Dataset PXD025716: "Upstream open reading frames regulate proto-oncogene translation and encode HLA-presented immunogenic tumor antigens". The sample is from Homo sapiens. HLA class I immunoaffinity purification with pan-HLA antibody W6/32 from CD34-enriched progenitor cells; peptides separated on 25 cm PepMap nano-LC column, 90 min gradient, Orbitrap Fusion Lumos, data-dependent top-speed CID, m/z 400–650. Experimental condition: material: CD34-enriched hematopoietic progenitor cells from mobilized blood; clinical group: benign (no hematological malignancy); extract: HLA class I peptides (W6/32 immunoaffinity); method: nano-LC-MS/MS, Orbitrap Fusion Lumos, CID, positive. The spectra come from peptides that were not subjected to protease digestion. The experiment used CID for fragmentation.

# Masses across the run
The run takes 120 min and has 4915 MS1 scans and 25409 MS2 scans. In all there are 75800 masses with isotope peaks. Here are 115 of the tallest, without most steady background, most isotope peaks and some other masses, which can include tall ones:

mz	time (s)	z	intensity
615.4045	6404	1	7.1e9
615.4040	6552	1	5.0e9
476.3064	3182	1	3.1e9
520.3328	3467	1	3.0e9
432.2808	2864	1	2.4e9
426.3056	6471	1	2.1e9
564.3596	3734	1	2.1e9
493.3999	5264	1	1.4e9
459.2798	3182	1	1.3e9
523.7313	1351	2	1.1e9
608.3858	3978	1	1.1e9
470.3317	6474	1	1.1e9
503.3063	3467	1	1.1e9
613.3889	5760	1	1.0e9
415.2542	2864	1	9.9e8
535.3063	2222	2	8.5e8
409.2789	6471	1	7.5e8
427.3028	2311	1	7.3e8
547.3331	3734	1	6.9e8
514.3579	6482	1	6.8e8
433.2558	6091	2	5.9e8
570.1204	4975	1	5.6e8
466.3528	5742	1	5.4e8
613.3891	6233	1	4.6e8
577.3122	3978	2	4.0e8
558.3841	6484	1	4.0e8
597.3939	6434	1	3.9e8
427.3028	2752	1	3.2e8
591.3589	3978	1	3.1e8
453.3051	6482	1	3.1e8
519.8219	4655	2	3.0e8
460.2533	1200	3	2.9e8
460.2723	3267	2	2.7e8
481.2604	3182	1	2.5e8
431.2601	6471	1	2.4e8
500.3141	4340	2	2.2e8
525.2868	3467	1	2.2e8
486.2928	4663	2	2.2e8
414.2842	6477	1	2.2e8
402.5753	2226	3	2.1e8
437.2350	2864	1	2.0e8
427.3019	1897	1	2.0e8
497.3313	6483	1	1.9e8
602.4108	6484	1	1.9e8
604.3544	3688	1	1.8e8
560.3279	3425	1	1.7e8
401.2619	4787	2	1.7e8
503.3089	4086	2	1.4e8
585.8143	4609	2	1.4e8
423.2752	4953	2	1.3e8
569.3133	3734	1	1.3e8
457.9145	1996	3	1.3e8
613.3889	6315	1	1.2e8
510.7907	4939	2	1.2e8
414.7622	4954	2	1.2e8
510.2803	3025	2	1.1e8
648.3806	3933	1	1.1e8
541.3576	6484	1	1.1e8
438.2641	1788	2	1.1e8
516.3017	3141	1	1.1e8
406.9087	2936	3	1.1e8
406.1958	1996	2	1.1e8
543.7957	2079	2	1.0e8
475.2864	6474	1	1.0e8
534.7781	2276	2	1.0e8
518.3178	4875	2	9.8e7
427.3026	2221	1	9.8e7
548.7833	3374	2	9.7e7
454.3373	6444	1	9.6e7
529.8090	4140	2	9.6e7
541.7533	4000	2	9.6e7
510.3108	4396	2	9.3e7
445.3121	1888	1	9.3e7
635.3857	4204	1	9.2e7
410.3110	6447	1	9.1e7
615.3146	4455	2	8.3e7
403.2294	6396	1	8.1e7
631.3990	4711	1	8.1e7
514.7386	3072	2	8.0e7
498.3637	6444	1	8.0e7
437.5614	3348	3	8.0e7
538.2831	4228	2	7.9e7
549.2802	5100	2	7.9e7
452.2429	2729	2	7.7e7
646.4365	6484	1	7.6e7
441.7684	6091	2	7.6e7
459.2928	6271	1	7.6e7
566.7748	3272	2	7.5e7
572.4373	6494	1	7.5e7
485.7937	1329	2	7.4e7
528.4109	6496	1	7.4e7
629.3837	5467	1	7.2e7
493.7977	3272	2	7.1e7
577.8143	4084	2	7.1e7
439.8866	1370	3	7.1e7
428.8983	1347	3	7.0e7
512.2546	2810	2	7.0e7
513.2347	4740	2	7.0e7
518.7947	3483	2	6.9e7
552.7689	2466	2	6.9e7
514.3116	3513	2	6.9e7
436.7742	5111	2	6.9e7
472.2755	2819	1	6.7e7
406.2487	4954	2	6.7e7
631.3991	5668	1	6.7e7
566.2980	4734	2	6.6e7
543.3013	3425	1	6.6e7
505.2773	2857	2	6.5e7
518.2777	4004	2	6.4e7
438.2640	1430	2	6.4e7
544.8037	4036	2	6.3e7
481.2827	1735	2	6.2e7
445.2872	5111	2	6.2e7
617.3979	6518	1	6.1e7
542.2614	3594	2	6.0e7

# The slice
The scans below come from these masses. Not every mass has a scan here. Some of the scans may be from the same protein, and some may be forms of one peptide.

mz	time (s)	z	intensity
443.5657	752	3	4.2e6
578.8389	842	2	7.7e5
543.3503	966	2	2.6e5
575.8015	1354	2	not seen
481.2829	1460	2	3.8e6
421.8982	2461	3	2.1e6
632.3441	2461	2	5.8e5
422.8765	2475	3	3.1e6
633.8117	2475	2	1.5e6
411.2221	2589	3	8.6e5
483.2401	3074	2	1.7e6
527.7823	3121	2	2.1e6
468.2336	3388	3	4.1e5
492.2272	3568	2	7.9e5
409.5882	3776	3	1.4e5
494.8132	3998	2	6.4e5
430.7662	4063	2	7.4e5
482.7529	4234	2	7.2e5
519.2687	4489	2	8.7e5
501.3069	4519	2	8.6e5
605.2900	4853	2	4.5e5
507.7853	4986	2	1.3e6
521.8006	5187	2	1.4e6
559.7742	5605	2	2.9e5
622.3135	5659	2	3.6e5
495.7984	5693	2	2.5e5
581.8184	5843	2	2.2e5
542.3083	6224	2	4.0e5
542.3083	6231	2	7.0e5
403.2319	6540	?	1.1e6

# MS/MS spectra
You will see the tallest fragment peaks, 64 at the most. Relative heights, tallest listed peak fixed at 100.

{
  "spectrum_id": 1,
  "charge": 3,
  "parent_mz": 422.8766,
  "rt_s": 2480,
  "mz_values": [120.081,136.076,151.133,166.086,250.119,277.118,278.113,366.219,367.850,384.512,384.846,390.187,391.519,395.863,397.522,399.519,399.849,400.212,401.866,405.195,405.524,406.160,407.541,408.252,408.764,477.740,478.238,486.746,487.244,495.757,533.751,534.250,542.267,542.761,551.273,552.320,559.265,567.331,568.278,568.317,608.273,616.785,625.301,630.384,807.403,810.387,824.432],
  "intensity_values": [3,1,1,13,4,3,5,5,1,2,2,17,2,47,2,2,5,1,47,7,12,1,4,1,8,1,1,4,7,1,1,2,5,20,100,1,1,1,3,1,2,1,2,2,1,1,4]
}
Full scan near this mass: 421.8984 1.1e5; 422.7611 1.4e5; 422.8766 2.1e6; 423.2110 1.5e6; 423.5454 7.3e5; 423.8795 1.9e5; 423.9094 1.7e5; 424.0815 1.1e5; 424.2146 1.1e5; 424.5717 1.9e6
Identified fragments:
y1: 166.086
b2: 278.113
b7++: 487.244
b8++: 551.273
y2-NH3: 277.118
y3-NH3: 406.160
y7-NH3++: 486.746
y8-NH3++: 568.278
b7-H2O++: 478.238
b8-H2O++: 542.267
b8-NH3++: 542.761
a2: 250.119
internal-YKKF: 567.331
Imm-F: 120.081
Imm-Y: 136.076
Best candidate: NYKKFYEQF (0.90)
From: Heat shock protein HSP 90-alpha (HSP90AA1, P07900)

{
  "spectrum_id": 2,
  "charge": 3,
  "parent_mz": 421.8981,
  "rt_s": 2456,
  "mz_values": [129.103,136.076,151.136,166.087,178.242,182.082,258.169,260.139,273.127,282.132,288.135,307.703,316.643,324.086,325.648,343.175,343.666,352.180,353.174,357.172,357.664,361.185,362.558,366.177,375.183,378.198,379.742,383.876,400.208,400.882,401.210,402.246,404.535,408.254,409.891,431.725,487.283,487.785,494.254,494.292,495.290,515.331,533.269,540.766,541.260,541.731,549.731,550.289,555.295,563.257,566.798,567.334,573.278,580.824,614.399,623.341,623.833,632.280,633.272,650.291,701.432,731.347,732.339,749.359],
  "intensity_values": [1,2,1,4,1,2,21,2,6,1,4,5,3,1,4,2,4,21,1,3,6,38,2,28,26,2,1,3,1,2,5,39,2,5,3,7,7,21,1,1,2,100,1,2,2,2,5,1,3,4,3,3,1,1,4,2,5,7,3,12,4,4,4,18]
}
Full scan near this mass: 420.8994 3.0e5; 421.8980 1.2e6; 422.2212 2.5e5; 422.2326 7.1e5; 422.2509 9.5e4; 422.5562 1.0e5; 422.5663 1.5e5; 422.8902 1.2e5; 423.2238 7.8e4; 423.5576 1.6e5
Identified fragments:
y3: 402.246
y4: 515.331
y4++: 258.169
y5: 614.399
y5++: 307.703
y6: 701.432
b4: 563.257
b4++: 282.132
b5: 650.291
b5++: 325.648
b6: 749.359
b6++: 375.183
b7++: 431.725
b9++: 566.798
b4-H2O++: 273.127
b5-H2O: 632.280
b5-H2O++: 316.643
b6-H2O: 731.347
b6-NH3: 732.339
b6-H2O++: 366.177
Imm-Y: 136.076
Best candidate: QRYDSVINRL (0.99)
From: Pre-mRNA cleavage complex 2 protein Pcf11 (PCF11, O94913)

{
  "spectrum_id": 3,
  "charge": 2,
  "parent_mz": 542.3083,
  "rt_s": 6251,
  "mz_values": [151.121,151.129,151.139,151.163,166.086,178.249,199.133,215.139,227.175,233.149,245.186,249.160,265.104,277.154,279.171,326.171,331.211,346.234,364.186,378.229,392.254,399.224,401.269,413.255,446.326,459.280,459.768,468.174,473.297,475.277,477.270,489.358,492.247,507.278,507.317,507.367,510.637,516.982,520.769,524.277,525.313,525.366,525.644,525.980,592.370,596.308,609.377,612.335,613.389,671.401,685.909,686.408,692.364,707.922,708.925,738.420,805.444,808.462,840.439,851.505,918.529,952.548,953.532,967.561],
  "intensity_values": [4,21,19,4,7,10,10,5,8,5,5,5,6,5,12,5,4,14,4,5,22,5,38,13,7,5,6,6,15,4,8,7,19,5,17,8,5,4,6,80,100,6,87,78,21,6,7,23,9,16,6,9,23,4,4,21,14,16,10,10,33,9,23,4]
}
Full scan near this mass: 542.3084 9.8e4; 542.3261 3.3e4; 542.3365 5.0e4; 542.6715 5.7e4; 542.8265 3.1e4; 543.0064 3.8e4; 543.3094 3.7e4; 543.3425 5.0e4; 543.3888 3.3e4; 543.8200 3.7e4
Identified fragments:
y1: 166.086
y2: 279.171
y3: 392.254
y5: 592.370
b3: 364.186
b4: 492.247
b6: 692.364
b7: 805.444
b8: 918.529
Best candidate: SYLQSLLLF (0.99)
From: MICOS complex subunit MIC60 (IMMT, Q16891)

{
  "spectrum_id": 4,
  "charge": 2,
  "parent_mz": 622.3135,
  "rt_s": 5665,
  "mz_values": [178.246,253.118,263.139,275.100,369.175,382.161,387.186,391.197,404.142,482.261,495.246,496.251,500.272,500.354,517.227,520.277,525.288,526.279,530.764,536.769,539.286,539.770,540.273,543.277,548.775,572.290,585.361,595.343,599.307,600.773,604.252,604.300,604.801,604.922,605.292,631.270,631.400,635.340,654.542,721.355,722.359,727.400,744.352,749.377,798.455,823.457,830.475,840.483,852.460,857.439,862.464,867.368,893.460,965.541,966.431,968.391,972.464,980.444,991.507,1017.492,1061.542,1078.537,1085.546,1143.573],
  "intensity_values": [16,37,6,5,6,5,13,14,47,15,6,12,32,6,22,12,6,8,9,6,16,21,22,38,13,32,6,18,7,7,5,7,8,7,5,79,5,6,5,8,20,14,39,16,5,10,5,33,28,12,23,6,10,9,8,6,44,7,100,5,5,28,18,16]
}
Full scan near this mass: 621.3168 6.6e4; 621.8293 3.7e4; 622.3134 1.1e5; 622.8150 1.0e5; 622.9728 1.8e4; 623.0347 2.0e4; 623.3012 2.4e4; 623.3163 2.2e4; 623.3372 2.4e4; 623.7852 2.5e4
Identified fragments:
y2: 253.118
y3: 382.161
y4: 495.246
b6: 749.377
b7: 862.464
b8: 991.507
b8++: 496.251
b9: 1078.537
b9++: 539.770
b2-H2O: 275.100
b5-NH3: 604.252
b9-H2O++: 530.764
internal-EKLE: 500.272
b9++ M+1: 540.273
Best candidate: EYAKEKLESF (0.90)
From: Protein-L-isoaspartate O-methyltransferase domain-containing protein 1 (PCMTD1, Q96MG8)

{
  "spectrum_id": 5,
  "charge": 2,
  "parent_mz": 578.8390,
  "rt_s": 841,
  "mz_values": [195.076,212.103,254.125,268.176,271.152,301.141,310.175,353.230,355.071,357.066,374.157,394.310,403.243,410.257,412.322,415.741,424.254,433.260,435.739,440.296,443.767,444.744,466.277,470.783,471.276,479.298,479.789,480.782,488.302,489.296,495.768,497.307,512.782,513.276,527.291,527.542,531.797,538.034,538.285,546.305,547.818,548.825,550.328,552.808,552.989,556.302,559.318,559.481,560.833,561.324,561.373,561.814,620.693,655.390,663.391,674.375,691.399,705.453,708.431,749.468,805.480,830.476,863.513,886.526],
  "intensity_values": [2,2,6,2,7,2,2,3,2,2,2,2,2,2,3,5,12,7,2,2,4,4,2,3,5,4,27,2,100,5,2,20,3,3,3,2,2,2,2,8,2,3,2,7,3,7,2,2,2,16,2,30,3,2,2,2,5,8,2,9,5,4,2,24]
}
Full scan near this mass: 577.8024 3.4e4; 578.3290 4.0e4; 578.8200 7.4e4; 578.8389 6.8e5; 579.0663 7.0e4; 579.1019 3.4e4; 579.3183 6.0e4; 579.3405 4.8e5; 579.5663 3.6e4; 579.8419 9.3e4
Identified fragments:
y2: 310.175
y3: 466.277
y6: 749.468
y7: 886.526
y7++: 443.767
b2: 271.152
b6: 691.399
b7++: 424.254
b8++: 488.302
b2-NH3: 254.125
b6-NH3: 674.375
b7-NH3: 830.476
b7-NH3++: 415.741
b8-H2O++: 479.298
b8-NH3++: 479.789
internal-GLIR: 440.296
Best candidate: NRHGLIRKY (0.99)
From: Small ribosomal subunit protein uS14 (RPS29, P62273)

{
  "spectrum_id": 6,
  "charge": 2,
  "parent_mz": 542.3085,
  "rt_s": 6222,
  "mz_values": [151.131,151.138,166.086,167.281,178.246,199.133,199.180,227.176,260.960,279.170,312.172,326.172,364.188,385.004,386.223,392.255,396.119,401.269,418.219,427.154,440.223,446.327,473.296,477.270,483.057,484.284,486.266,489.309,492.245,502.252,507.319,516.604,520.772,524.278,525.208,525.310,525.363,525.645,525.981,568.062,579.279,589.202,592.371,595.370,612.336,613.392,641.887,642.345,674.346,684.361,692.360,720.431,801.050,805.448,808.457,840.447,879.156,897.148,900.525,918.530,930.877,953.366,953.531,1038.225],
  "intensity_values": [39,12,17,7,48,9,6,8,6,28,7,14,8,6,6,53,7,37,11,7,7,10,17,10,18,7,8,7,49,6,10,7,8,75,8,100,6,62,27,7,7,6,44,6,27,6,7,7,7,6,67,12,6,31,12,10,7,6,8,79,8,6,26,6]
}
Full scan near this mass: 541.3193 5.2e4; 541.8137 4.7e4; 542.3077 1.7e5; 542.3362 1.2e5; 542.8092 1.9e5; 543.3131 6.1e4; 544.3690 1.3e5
Same precursor as scan 3 and at about the same time. Recurring here: scan 3's b4, b6, b7, b8, y1, y2, y3 and y5.
Identified fragments:
y1: 166.086
y2: 279.170
y3: 392.255
y5: 592.371
y6: 720.431
b3: 364.188
b4: 492.245
b5: 579.279
b6: 692.360
b7: 805.448
b8: 918.530
b6-H2O: 674.346
b8-H2O: 900.525
Best candidate: SYLQSLLLF (0.99)
From: MICOS complex subunit MIC60 (IMMT, Q16891)

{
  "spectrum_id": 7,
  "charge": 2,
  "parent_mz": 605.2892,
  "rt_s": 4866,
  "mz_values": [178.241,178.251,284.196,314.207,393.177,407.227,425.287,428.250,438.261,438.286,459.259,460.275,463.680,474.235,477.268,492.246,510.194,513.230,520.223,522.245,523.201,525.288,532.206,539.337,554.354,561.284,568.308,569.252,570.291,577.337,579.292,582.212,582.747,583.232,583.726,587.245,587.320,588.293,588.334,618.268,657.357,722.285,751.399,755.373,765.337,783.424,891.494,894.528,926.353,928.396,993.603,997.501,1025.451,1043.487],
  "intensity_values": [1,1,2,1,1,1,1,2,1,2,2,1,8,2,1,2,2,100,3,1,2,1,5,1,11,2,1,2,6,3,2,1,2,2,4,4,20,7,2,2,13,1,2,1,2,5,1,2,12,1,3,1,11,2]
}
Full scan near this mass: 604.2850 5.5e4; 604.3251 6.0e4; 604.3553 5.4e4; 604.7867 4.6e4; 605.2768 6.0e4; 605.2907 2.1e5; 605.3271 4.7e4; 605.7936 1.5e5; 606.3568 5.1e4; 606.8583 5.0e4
Identified fragments:
y4: 618.268
y5: 765.337
y6: 928.396
y7: 1025.451
y7++: 513.230
Best candidate: ALPYFWEHF (0.99)
From: Elongation factor 1-gamma (EEF1G, P26641)

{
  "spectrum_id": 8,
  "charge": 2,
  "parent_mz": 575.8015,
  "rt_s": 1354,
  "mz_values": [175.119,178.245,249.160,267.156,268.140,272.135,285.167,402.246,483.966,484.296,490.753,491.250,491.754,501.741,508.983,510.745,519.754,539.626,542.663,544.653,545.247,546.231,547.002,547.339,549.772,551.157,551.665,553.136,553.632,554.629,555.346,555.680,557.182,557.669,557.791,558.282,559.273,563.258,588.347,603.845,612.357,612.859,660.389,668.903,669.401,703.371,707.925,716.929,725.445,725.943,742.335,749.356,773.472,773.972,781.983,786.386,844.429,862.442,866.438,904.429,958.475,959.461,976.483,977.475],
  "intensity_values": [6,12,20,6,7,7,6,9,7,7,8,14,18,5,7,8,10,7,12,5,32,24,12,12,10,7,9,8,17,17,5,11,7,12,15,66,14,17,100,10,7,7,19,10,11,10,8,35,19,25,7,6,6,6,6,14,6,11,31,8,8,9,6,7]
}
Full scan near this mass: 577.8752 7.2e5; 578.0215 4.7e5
Relative to scan 2, this peptide measures about 113.08 Da lighter. The peaks in common include that scan's b4 and b6. Moved by the same mass: that scan's y4 to 402.246 (y3 here), y6 to 588.347 (y5 here).
Identified fragments:
y1: 175.119
y3: 402.246
y5: 588.347
y6: 703.371
y7: 866.438
b2: 285.167
b4: 563.258
b6: 749.356
b7: 862.442
b8: 976.483
y2-NH3: 272.135
b2-H2O: 267.156
b2-NH3: 268.140
b4-H2O: 545.247
b4-NH3: 546.231
b7-H2O: 844.429
b8-H2O: 958.475
b8-NH3: 959.461
Best candidate: QRYDSVINR (0.99)
From: Pre-mRNA cleavage complex 2 protein Pcf11 (PCF11, O94913)

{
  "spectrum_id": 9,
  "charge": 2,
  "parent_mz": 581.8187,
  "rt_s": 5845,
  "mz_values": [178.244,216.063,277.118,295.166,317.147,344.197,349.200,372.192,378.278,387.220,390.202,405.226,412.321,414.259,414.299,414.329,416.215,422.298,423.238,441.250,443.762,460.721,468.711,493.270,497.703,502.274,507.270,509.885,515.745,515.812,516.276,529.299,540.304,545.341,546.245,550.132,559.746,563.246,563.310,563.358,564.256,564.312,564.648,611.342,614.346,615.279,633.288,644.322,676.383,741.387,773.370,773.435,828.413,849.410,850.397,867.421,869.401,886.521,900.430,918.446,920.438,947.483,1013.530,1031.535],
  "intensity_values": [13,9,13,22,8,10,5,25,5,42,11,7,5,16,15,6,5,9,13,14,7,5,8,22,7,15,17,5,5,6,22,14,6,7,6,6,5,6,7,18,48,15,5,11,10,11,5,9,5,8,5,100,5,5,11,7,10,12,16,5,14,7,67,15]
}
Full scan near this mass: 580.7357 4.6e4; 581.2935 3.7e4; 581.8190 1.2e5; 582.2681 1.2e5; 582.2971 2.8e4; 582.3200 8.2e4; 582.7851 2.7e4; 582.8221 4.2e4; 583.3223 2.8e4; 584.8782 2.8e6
Identified fragments:
y5: 676.383
y6: 773.435
y6++: 387.220
y7: 886.521
y7++: 443.762
b2: 277.118
b3: 390.202
b7: 918.446
b8: 1031.535
b8++: 516.276
b3-H2O: 372.192
b8-H2O: 1013.530
b8-H2O++: 507.270
Best candidate: EFLPFHFLL (0.99)
From: WD repeat-containing protein 46 (WDR46, O15213)

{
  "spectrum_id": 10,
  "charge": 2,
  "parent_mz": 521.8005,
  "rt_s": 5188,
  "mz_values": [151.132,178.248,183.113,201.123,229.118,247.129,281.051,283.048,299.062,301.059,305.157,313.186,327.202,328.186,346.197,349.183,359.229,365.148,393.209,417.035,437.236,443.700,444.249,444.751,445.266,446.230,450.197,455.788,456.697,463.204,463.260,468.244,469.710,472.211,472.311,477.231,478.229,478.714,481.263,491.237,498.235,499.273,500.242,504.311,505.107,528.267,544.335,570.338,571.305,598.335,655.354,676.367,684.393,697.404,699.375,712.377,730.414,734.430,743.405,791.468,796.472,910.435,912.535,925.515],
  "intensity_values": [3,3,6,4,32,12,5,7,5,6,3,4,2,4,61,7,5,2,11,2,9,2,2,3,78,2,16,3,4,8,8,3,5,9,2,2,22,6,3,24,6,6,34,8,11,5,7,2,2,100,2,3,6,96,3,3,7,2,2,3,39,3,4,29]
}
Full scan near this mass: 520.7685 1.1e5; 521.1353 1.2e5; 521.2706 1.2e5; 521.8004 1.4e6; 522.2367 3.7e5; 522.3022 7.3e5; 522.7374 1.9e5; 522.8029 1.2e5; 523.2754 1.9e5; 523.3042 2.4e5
Identified fragments:
y2: 247.129
y3: 346.197
y4: 445.266
y5: 544.335
y6: 730.414
b3: 313.186
b5: 598.335
b6: 697.404
b7: 796.472
b8: 925.515
y2-H2O: 229.118
y3-H2O: 328.186
a5: 570.338
Best candidate: ALQWVVVEV (0.99)
From: Nuclear transcription factor Y subunit gamma (NFYC, Q13952)

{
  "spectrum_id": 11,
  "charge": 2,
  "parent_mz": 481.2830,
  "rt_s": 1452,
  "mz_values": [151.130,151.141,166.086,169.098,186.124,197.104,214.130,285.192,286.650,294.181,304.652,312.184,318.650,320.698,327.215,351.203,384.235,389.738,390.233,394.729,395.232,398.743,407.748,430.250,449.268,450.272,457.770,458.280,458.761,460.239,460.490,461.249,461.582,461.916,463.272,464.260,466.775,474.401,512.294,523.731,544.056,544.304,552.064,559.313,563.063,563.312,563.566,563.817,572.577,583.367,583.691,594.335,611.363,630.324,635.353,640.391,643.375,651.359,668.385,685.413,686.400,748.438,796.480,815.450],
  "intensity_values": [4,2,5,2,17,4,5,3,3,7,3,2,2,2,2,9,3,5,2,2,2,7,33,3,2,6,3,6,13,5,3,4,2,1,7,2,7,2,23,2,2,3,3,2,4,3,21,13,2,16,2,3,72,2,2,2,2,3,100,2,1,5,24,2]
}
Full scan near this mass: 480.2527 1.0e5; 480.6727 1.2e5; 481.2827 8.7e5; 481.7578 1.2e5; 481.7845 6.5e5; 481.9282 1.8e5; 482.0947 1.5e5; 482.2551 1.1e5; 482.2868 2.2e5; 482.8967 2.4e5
Identified fragments:
y1: 166.086
y2: 294.181
y3: 351.203
y4: 450.272
y6: 635.353
y7: 748.438
b2: 214.130
b3: 327.215
b4: 384.235
b5: 512.294
b6: 611.363
b7: 668.385
b8: 796.480
b8++: 398.743
b2-NH3: 197.104
b6-NH3: 594.335
b7-NH3: 651.359
b8-H2O++: 389.738
b8-NH3++: 390.233
a6: 583.367
a7: 640.391
internal-GK: 186.124
internal-VGK: 285.192
Best candidate: GRIGQVGKF (0.99)
From: 40S small subunit processome assembly factor 1 (FSAF1, Q8NDD1)

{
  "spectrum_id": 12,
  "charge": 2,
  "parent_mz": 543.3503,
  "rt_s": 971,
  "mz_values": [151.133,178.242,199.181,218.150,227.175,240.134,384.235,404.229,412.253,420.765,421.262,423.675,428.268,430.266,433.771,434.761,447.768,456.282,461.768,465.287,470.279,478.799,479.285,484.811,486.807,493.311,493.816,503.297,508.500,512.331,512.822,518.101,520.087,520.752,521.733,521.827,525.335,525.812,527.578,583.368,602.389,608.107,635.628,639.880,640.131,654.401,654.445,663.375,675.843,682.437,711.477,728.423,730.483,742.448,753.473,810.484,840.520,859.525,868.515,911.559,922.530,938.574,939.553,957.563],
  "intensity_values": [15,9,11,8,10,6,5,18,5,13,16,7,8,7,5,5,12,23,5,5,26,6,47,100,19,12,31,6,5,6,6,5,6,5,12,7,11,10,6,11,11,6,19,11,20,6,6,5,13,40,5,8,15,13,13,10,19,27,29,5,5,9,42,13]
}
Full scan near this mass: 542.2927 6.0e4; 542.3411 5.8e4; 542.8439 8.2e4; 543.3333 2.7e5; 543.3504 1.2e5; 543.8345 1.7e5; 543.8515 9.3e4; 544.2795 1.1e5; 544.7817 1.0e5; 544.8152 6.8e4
Identified fragments:
y5: 602.389
y6: 730.483
y7: 859.525
y7++: 430.266
y8++: 486.807
b2: 227.175
b6: 711.477
b7: 840.520
b7++: 420.765
b8++: 484.811
y4-H2O: 456.282
y7-H2O++: 421.262
b7-NH3++: 412.253
a2: 199.181
Best candidate: ILEKKVEKV (0.99)
From: Heat shock protein HSP 90-alpha (HSP90AA1, P07900)

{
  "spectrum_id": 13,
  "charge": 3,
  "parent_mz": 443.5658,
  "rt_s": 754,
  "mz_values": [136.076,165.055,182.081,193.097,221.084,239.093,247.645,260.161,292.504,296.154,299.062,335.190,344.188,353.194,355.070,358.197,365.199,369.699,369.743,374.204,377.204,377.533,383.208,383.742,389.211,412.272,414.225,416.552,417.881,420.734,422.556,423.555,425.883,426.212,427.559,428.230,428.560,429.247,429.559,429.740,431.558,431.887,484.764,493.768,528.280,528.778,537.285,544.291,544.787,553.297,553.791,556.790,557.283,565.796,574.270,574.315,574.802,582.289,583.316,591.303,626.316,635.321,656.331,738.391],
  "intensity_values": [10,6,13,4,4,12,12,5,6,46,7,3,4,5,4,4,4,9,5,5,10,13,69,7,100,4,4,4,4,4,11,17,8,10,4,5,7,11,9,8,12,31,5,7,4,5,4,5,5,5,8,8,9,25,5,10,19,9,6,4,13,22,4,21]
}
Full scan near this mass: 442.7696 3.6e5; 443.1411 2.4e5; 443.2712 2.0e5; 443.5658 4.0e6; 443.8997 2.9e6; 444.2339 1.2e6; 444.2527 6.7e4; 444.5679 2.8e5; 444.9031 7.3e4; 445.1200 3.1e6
Identified fragments:
y1: 182.081
y5: 582.289
y6: 738.391
y6++: 369.699
b4: 591.303
b4++: 296.154
b5++: 374.204
b4-NH3: 574.270
b5-H2O++: 365.199
b6-H2O++: 429.247
b6-NH3++: 429.740
b7-NH3++: 493.768
b8-NH3++: 537.285
b9-NH3++: 565.796
Imm-Y: 136.076
Best candidate: RRYDRKQSGY (0.90)
From: Large ribosomal subunit protein eL42 (RPL36A, P83881) (or a close relative)

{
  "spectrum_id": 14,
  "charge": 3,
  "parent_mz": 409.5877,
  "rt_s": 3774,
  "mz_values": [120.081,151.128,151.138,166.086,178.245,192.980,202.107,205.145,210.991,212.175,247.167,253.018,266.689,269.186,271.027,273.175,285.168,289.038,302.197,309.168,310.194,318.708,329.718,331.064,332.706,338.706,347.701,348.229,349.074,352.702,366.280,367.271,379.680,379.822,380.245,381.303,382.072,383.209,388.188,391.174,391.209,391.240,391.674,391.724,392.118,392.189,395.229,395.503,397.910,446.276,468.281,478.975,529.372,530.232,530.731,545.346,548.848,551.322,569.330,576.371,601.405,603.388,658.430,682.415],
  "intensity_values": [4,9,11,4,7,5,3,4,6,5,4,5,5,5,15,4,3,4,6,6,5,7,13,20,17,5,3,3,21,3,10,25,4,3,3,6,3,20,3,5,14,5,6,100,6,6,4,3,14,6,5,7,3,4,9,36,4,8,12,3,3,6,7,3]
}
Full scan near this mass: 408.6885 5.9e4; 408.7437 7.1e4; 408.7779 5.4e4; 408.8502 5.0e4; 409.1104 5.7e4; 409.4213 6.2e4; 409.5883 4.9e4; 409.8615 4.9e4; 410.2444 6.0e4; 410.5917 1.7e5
Identified fragments:
y3: 446.276
y4: 545.346
y4++: 273.175
y5: 658.430
y5++: 329.718
y6++: 380.245
b4: 468.281
b5: 569.330
b5++: 285.168
b6: 682.415
b5-H2O: 551.322
b6-H2O++: 332.706
Best candidate: KEPLTIVKLW (0.90)
From: tRNA-splicing endonuclease subunit Sen2 (TSEN2, Q8NCE0)

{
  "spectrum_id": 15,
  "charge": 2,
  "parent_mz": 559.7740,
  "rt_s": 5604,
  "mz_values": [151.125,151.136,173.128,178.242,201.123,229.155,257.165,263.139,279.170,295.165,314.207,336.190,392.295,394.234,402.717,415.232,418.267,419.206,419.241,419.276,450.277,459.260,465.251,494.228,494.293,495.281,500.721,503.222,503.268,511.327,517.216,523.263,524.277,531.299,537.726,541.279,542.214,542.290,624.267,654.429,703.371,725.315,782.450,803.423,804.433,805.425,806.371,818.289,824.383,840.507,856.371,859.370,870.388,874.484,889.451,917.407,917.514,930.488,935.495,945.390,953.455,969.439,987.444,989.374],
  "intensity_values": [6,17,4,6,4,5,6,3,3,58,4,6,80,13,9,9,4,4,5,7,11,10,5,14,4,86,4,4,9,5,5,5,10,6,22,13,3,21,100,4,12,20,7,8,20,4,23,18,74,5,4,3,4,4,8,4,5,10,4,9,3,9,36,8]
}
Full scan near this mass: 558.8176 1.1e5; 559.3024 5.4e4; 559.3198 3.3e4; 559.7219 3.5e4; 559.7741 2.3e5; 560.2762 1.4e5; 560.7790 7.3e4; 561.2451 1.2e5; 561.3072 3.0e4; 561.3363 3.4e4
Identified fragments:
y2: 295.165
y3: 394.234
y4: 495.281
b5: 624.267
b6: 725.315
b7: 824.383
b8: 987.444
y8-H2O: 953.455
b7-H2O: 806.371
b8-H2O: 969.439
internal-VT-CO: 173.128
internal-VT: 201.123
internal-VY: 263.139
Best candidate: FFDDVTVYL (0.99)
From: Serine/threonine-protein kinase LMTK1 (AATK, Q6ZMQ8) (or a close relative)

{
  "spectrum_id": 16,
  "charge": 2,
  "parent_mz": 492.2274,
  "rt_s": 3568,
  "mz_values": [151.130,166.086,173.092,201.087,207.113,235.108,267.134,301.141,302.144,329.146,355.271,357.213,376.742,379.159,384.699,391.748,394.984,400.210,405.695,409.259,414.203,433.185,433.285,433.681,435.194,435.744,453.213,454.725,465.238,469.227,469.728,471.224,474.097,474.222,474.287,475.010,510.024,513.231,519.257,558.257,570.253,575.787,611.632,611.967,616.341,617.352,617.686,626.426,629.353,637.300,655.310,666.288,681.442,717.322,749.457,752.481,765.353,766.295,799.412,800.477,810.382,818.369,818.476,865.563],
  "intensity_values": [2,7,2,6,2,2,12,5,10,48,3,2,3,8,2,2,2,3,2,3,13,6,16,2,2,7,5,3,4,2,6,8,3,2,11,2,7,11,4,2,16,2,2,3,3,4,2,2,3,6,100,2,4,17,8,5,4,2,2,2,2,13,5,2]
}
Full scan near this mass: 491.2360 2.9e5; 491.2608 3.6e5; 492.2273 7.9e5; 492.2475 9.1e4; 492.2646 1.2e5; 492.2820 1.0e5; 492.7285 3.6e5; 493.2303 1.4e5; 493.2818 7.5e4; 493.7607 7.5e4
Identified fragments:
y1: 166.086
y2: 267.134
y3: 414.203
y4: 471.224
y5: 558.257
y6: 655.310
b2: 201.087
b3: 329.146
b5: 513.231
b6: 570.253
b7: 717.322
b8: 818.369
y4-H2O: 453.213
y6-H2O: 637.300
y7-H2O: 765.353
a2: 173.092
Best candidate: AEQPSGFTF (0.99)
From: Nucleolar protein 8 (NOL8, Q76FK4)

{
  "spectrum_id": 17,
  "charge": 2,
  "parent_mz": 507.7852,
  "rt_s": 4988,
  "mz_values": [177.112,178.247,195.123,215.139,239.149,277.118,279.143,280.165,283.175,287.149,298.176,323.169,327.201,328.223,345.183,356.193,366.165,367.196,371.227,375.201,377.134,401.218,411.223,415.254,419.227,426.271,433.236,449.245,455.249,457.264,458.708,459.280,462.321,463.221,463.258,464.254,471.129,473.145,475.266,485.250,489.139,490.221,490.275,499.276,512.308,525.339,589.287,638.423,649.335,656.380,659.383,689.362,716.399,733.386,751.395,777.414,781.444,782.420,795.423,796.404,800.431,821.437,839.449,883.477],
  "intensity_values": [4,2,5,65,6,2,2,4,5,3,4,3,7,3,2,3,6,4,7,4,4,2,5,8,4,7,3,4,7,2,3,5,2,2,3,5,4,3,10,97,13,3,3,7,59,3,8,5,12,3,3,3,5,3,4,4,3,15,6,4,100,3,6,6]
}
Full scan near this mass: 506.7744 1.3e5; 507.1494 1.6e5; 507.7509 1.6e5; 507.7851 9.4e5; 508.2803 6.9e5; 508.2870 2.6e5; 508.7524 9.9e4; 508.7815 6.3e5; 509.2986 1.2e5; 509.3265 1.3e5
Identified fragments:
y2: 215.139
y3: 328.223
y4: 415.254
y5: 512.308
y7: 716.399
b5: 356.193
b9: 800.431
b6-H2O: 485.250
b9-H2O: 782.420
p-NH3++: 499.276
internal-PSI-H2O: 280.165
internal-PSI: 298.176
Best candidate: GLGAGFPSIPV (0.99)
From: Protein LSM14 homolog B (LSM14B, Q9BX40)

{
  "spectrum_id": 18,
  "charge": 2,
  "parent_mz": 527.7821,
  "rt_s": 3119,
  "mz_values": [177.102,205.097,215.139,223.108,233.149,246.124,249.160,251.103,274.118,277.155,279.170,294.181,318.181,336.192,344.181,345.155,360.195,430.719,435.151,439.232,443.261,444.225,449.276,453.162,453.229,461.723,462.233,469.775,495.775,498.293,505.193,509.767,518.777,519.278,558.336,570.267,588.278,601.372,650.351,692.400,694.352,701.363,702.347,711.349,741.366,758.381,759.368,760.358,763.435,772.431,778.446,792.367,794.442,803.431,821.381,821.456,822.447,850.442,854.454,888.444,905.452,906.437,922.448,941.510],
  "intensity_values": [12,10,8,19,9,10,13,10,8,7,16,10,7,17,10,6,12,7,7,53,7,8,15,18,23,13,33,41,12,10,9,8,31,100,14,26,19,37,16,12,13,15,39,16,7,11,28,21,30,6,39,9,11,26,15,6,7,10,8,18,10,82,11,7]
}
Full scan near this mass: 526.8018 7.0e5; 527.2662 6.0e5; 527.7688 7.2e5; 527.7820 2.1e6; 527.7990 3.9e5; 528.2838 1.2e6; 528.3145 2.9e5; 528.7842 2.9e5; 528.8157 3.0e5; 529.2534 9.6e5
Identified fragments:
y2: 279.170
y3: 336.192
y4: 449.276
y6: 692.400
y7: 763.435
b8++: 462.233
y3-H2O: 318.181
b2-H2O: 274.118
b3-H2O: 345.155
b5-H2O: 588.278
b6-H2O: 701.363
b6-NH3: 702.347
b7-H2O: 758.381
b7-NH3: 759.368
b8-H2O: 905.452
b8-NH3: 906.437
b8-H2O++: 453.229
p-H2O++: 518.777
internal-GF-CO: 177.102
internal-GF: 205.097
Best candidate: QYAKDIGFI (0.99)
From: Small ribosomal subunit protein uS14 (RPS29, P62273)
Likely co-fragmented peptide: SYSDPPLKF, 2+, precursor 527.27. Ions: b2 251.103, y2 294.181, b4 453.162, y5 601.372, y7 803.431, b8 888.444

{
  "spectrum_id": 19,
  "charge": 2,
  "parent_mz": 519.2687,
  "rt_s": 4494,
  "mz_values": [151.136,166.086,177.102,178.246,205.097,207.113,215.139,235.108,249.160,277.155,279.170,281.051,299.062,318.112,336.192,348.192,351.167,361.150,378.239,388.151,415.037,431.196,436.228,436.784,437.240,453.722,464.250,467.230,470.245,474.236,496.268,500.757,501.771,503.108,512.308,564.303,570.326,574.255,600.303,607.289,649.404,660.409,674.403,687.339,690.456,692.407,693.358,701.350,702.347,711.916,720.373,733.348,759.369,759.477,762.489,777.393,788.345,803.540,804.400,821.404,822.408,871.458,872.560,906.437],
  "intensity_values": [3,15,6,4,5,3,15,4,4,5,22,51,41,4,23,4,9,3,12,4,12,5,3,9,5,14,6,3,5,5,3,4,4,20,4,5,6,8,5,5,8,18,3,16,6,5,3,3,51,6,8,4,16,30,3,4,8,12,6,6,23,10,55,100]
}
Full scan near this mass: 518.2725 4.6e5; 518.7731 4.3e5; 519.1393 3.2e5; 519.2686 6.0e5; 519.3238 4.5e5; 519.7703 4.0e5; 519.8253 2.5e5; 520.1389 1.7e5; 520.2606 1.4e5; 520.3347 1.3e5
Compared with scan 18, this peptide measures about 17.03 Da lighter. Recurring here: scan 18's y2 and y3. Shifted by that mass, divided by the ion's charge: scan 18's b8++ to 453.722.
Identified fragments:
y2: 279.170
y3: 336.192
y5: 564.303
b4: 474.236
b6: 702.347
b7: 759.369
b8: 906.437
b8++: 453.722
Best candidate: [-17.0265]-QYAKDIGFI (0.99)
From: Small ribosomal subunit protein uS14 (RPS29, P62273)
Likely co-fragmented peptide: AYLKAIVLF, 2+, precursor 519.32. Ions: y1 166.086, b2 235.108, b3 348.192, y3 378.239, b6 660.409, y6 690.456, b7 759.477, y7 803.540, b8 872.560

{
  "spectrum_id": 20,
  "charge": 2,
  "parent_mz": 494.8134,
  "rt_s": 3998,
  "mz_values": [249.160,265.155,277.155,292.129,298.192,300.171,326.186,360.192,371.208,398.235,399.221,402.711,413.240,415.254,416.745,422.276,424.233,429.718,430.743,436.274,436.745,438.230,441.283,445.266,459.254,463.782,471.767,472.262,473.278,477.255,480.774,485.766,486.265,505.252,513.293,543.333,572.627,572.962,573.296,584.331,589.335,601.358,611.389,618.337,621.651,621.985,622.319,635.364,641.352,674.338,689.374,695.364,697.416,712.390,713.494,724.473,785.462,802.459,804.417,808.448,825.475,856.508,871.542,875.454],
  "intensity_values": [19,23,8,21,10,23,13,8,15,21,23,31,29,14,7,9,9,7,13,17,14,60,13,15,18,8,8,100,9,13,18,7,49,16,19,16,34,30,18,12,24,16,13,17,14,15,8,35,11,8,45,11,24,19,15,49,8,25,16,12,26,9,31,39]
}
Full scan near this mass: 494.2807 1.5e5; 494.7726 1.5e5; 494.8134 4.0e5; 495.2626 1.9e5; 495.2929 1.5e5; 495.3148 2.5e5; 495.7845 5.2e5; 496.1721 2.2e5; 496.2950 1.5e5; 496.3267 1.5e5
Identified fragments:
y2: 265.155
b5: 441.283
b7: 611.389
b8: 724.473
b9: 871.542
b9++: 436.274
Best candidate: KIAGAGLLFV (0.90)
From: MICOS complex subunit MIC60 (IMMT, Q16891)

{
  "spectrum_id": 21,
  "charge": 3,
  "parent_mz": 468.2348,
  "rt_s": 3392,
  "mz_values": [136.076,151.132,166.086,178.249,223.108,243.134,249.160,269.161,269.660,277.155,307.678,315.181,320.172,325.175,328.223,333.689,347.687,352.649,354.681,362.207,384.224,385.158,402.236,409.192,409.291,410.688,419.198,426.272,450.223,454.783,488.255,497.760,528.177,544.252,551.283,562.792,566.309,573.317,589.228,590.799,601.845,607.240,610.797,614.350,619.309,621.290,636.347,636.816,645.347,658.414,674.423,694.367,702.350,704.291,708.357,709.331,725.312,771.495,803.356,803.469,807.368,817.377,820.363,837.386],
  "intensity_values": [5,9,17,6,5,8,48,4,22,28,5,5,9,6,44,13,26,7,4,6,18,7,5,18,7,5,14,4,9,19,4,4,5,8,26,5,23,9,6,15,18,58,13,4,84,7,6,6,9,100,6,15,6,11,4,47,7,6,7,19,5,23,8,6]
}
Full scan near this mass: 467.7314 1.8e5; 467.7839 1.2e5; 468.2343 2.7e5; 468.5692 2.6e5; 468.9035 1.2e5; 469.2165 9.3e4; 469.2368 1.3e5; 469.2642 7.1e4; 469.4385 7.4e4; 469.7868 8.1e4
Identified fragments:
y1: 166.086
y2: 223.108
y3: 409.192
y6: 709.331
y7: 837.386
y7++: 419.198
b2: 320.172
b4: 566.309
b5: 694.367
b5++: 347.687
b8++: 497.760
b9++: 590.799
b10++: 619.309
y7-NH3: 820.363
y7-NH3++: 410.688
b10-NH3++: 610.797
Imm-Y: 136.076
Best candidate: YRFVQGKDWGF (0.99)
From: Speckle-type POZ protein-like (SPOPL, Q6IQ16) (or a close relative)

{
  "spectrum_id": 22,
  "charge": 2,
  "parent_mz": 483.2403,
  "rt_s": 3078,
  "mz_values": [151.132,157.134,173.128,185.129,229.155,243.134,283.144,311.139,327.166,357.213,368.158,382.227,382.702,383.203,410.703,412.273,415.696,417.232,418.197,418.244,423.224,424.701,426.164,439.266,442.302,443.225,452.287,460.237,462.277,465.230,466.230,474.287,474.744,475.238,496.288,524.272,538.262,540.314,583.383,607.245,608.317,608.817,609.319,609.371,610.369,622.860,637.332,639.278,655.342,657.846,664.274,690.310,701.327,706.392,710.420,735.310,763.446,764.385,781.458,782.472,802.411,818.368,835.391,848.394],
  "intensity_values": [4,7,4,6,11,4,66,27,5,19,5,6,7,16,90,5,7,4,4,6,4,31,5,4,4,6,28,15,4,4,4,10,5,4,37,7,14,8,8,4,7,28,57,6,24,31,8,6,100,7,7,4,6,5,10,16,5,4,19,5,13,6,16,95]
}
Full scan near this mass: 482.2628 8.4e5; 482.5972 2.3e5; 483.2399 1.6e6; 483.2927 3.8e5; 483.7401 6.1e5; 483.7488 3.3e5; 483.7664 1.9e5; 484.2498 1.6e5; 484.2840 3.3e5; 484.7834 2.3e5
Identified fragments:
y4: 439.266
y5: 540.314
y6: 655.342
y7: 802.411
b2: 311.139
b3: 426.164
b5: 664.274
b6: 735.310
b6++: 368.158
b7: 848.394
b7++: 424.701
y6-H2O: 637.332
b7-H2O++: 415.696
a2: 283.144
Best candidate: YFDTHALV (0.99)
From: Mitochondrial calcium uniporter regulator 1 (MCUR1, Q96AQ8)
Likely co-fragmented peptide: ALATLIHQV, 2+, precursor 483.29. Ions: b2 185.129, b4 357.213, y3 383.203, y4 496.288, b6 583.383, y5 609.371, y6 710.420, y7 781.458

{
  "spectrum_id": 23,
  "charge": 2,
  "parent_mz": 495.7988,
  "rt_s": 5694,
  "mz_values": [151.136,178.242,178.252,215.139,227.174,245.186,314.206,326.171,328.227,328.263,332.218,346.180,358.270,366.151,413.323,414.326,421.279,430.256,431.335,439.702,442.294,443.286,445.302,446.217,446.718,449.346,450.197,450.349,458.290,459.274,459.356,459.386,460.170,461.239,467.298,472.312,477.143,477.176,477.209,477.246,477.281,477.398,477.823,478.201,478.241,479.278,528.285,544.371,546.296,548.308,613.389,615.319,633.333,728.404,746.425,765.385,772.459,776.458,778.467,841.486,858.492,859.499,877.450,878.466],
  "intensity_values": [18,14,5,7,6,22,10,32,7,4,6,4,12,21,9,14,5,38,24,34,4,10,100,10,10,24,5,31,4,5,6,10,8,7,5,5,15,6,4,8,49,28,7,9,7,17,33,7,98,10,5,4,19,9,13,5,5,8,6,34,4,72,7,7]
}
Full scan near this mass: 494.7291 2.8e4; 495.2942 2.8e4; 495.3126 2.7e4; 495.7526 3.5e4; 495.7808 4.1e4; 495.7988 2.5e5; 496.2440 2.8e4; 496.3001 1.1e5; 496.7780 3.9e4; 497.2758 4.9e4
Identified fragments:
y2: 245.186
y3: 358.270
y4: 445.302
y5: 544.371
y7: 776.458
b2: 215.139
b3: 346.180
b5: 546.296
b6: 633.333
b8: 859.499
y2-H2O: 227.174
b5-H2O: 528.285
b6-H2O: 615.319
b7-H2O: 728.404
b8-H2O: 841.486
internal-SLL: 314.206
Best candidate: TLMTVSLLL (0.99)
From: Solute carrier family 2, facilitated glucose transporter member 14 (SLC2A14, Q8TDB8) (or a close relative)

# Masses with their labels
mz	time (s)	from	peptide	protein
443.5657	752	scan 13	RRYDRKQSGY	RPL36A (or a close relative)
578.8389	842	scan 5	NRHGLIRKY	RPS29
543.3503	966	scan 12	ILEKKVEKV	HSP90AA1
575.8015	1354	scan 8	QRYDSVINR	PCF11
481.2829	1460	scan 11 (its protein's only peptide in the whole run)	GRIGQVGKF	FSAF1 (rests on one peptide)
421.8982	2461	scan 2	QRYDSVINRL	PCF11
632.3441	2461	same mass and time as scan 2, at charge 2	QRYDSVINRL	PCF11
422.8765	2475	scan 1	NYKKFYEQF	HSP90AA1
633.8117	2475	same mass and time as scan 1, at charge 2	NYKKFYEQF	HSP90AA1
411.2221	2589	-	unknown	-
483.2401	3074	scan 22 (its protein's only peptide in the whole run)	YFDTHALV	MCUR1 (rests on one peptide)
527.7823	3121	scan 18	QYAKDIGFI	RPS29
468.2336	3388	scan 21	YRFVQGKDWGF	SPOPL (or a close relative)
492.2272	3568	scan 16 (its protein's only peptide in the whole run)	AEQPSGFTF	NOL8 (rests on one peptide)
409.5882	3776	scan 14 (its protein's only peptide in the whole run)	KEPLTIVKLW	TSEN2 (rests on one peptide)
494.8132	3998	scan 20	KIAGAGLLFV	IMMT
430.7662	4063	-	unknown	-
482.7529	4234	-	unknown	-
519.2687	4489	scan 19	[-17.0265]-QYAKDIGFI	RPS29
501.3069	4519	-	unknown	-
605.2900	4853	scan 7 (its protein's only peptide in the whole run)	ALPYFWEHF	EEF1G (rests on one peptide)
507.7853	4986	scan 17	GLGAGFPSIPV	LSM14B
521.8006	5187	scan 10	ALQWVVVEV	NFYC
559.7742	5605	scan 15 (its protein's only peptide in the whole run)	FFDDVTVYL	AATK (or a close relative) (rests on one peptide)
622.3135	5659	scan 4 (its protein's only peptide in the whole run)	EYAKEKLESF	PCMTD1 (rests on one peptide)
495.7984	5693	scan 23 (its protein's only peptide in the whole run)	TLMTVSLLL	SLC2A14 (or a close relative) (rests on one peptide)
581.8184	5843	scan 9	EFLPFHFLL	WDR46
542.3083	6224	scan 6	SYLQSLLLF	IMMT
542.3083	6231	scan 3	SYLQSLLLF	IMMT
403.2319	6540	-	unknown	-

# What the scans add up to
- Scans 1 and 12: 2 peptides of Heat shock protein HSP 90-alpha (HSP90AA1, P07900). These scans cover residues 433-441 and 578-586 of its 732 residues.
- Scans 2 and 8: 2 peptides of Pre-mRNA cleavage complex 2 protein Pcf11 (PCF11, O94913). These scans cover residues 1328-1337 of its 1555 residues.
- Scans 3, 6 and 20: 2 peptides of MICOS complex subunit MIC60 (IMMT, Q16891). These scans cover residues 45-54 and 661-669 of its 758 residues.
- Scans 5, 18 and 19: 2 peptides of Small ribosomal subunit protein uS14 (RPS29, P62273). These scans cover residues 26-34 and 45-53 of its 56 residues.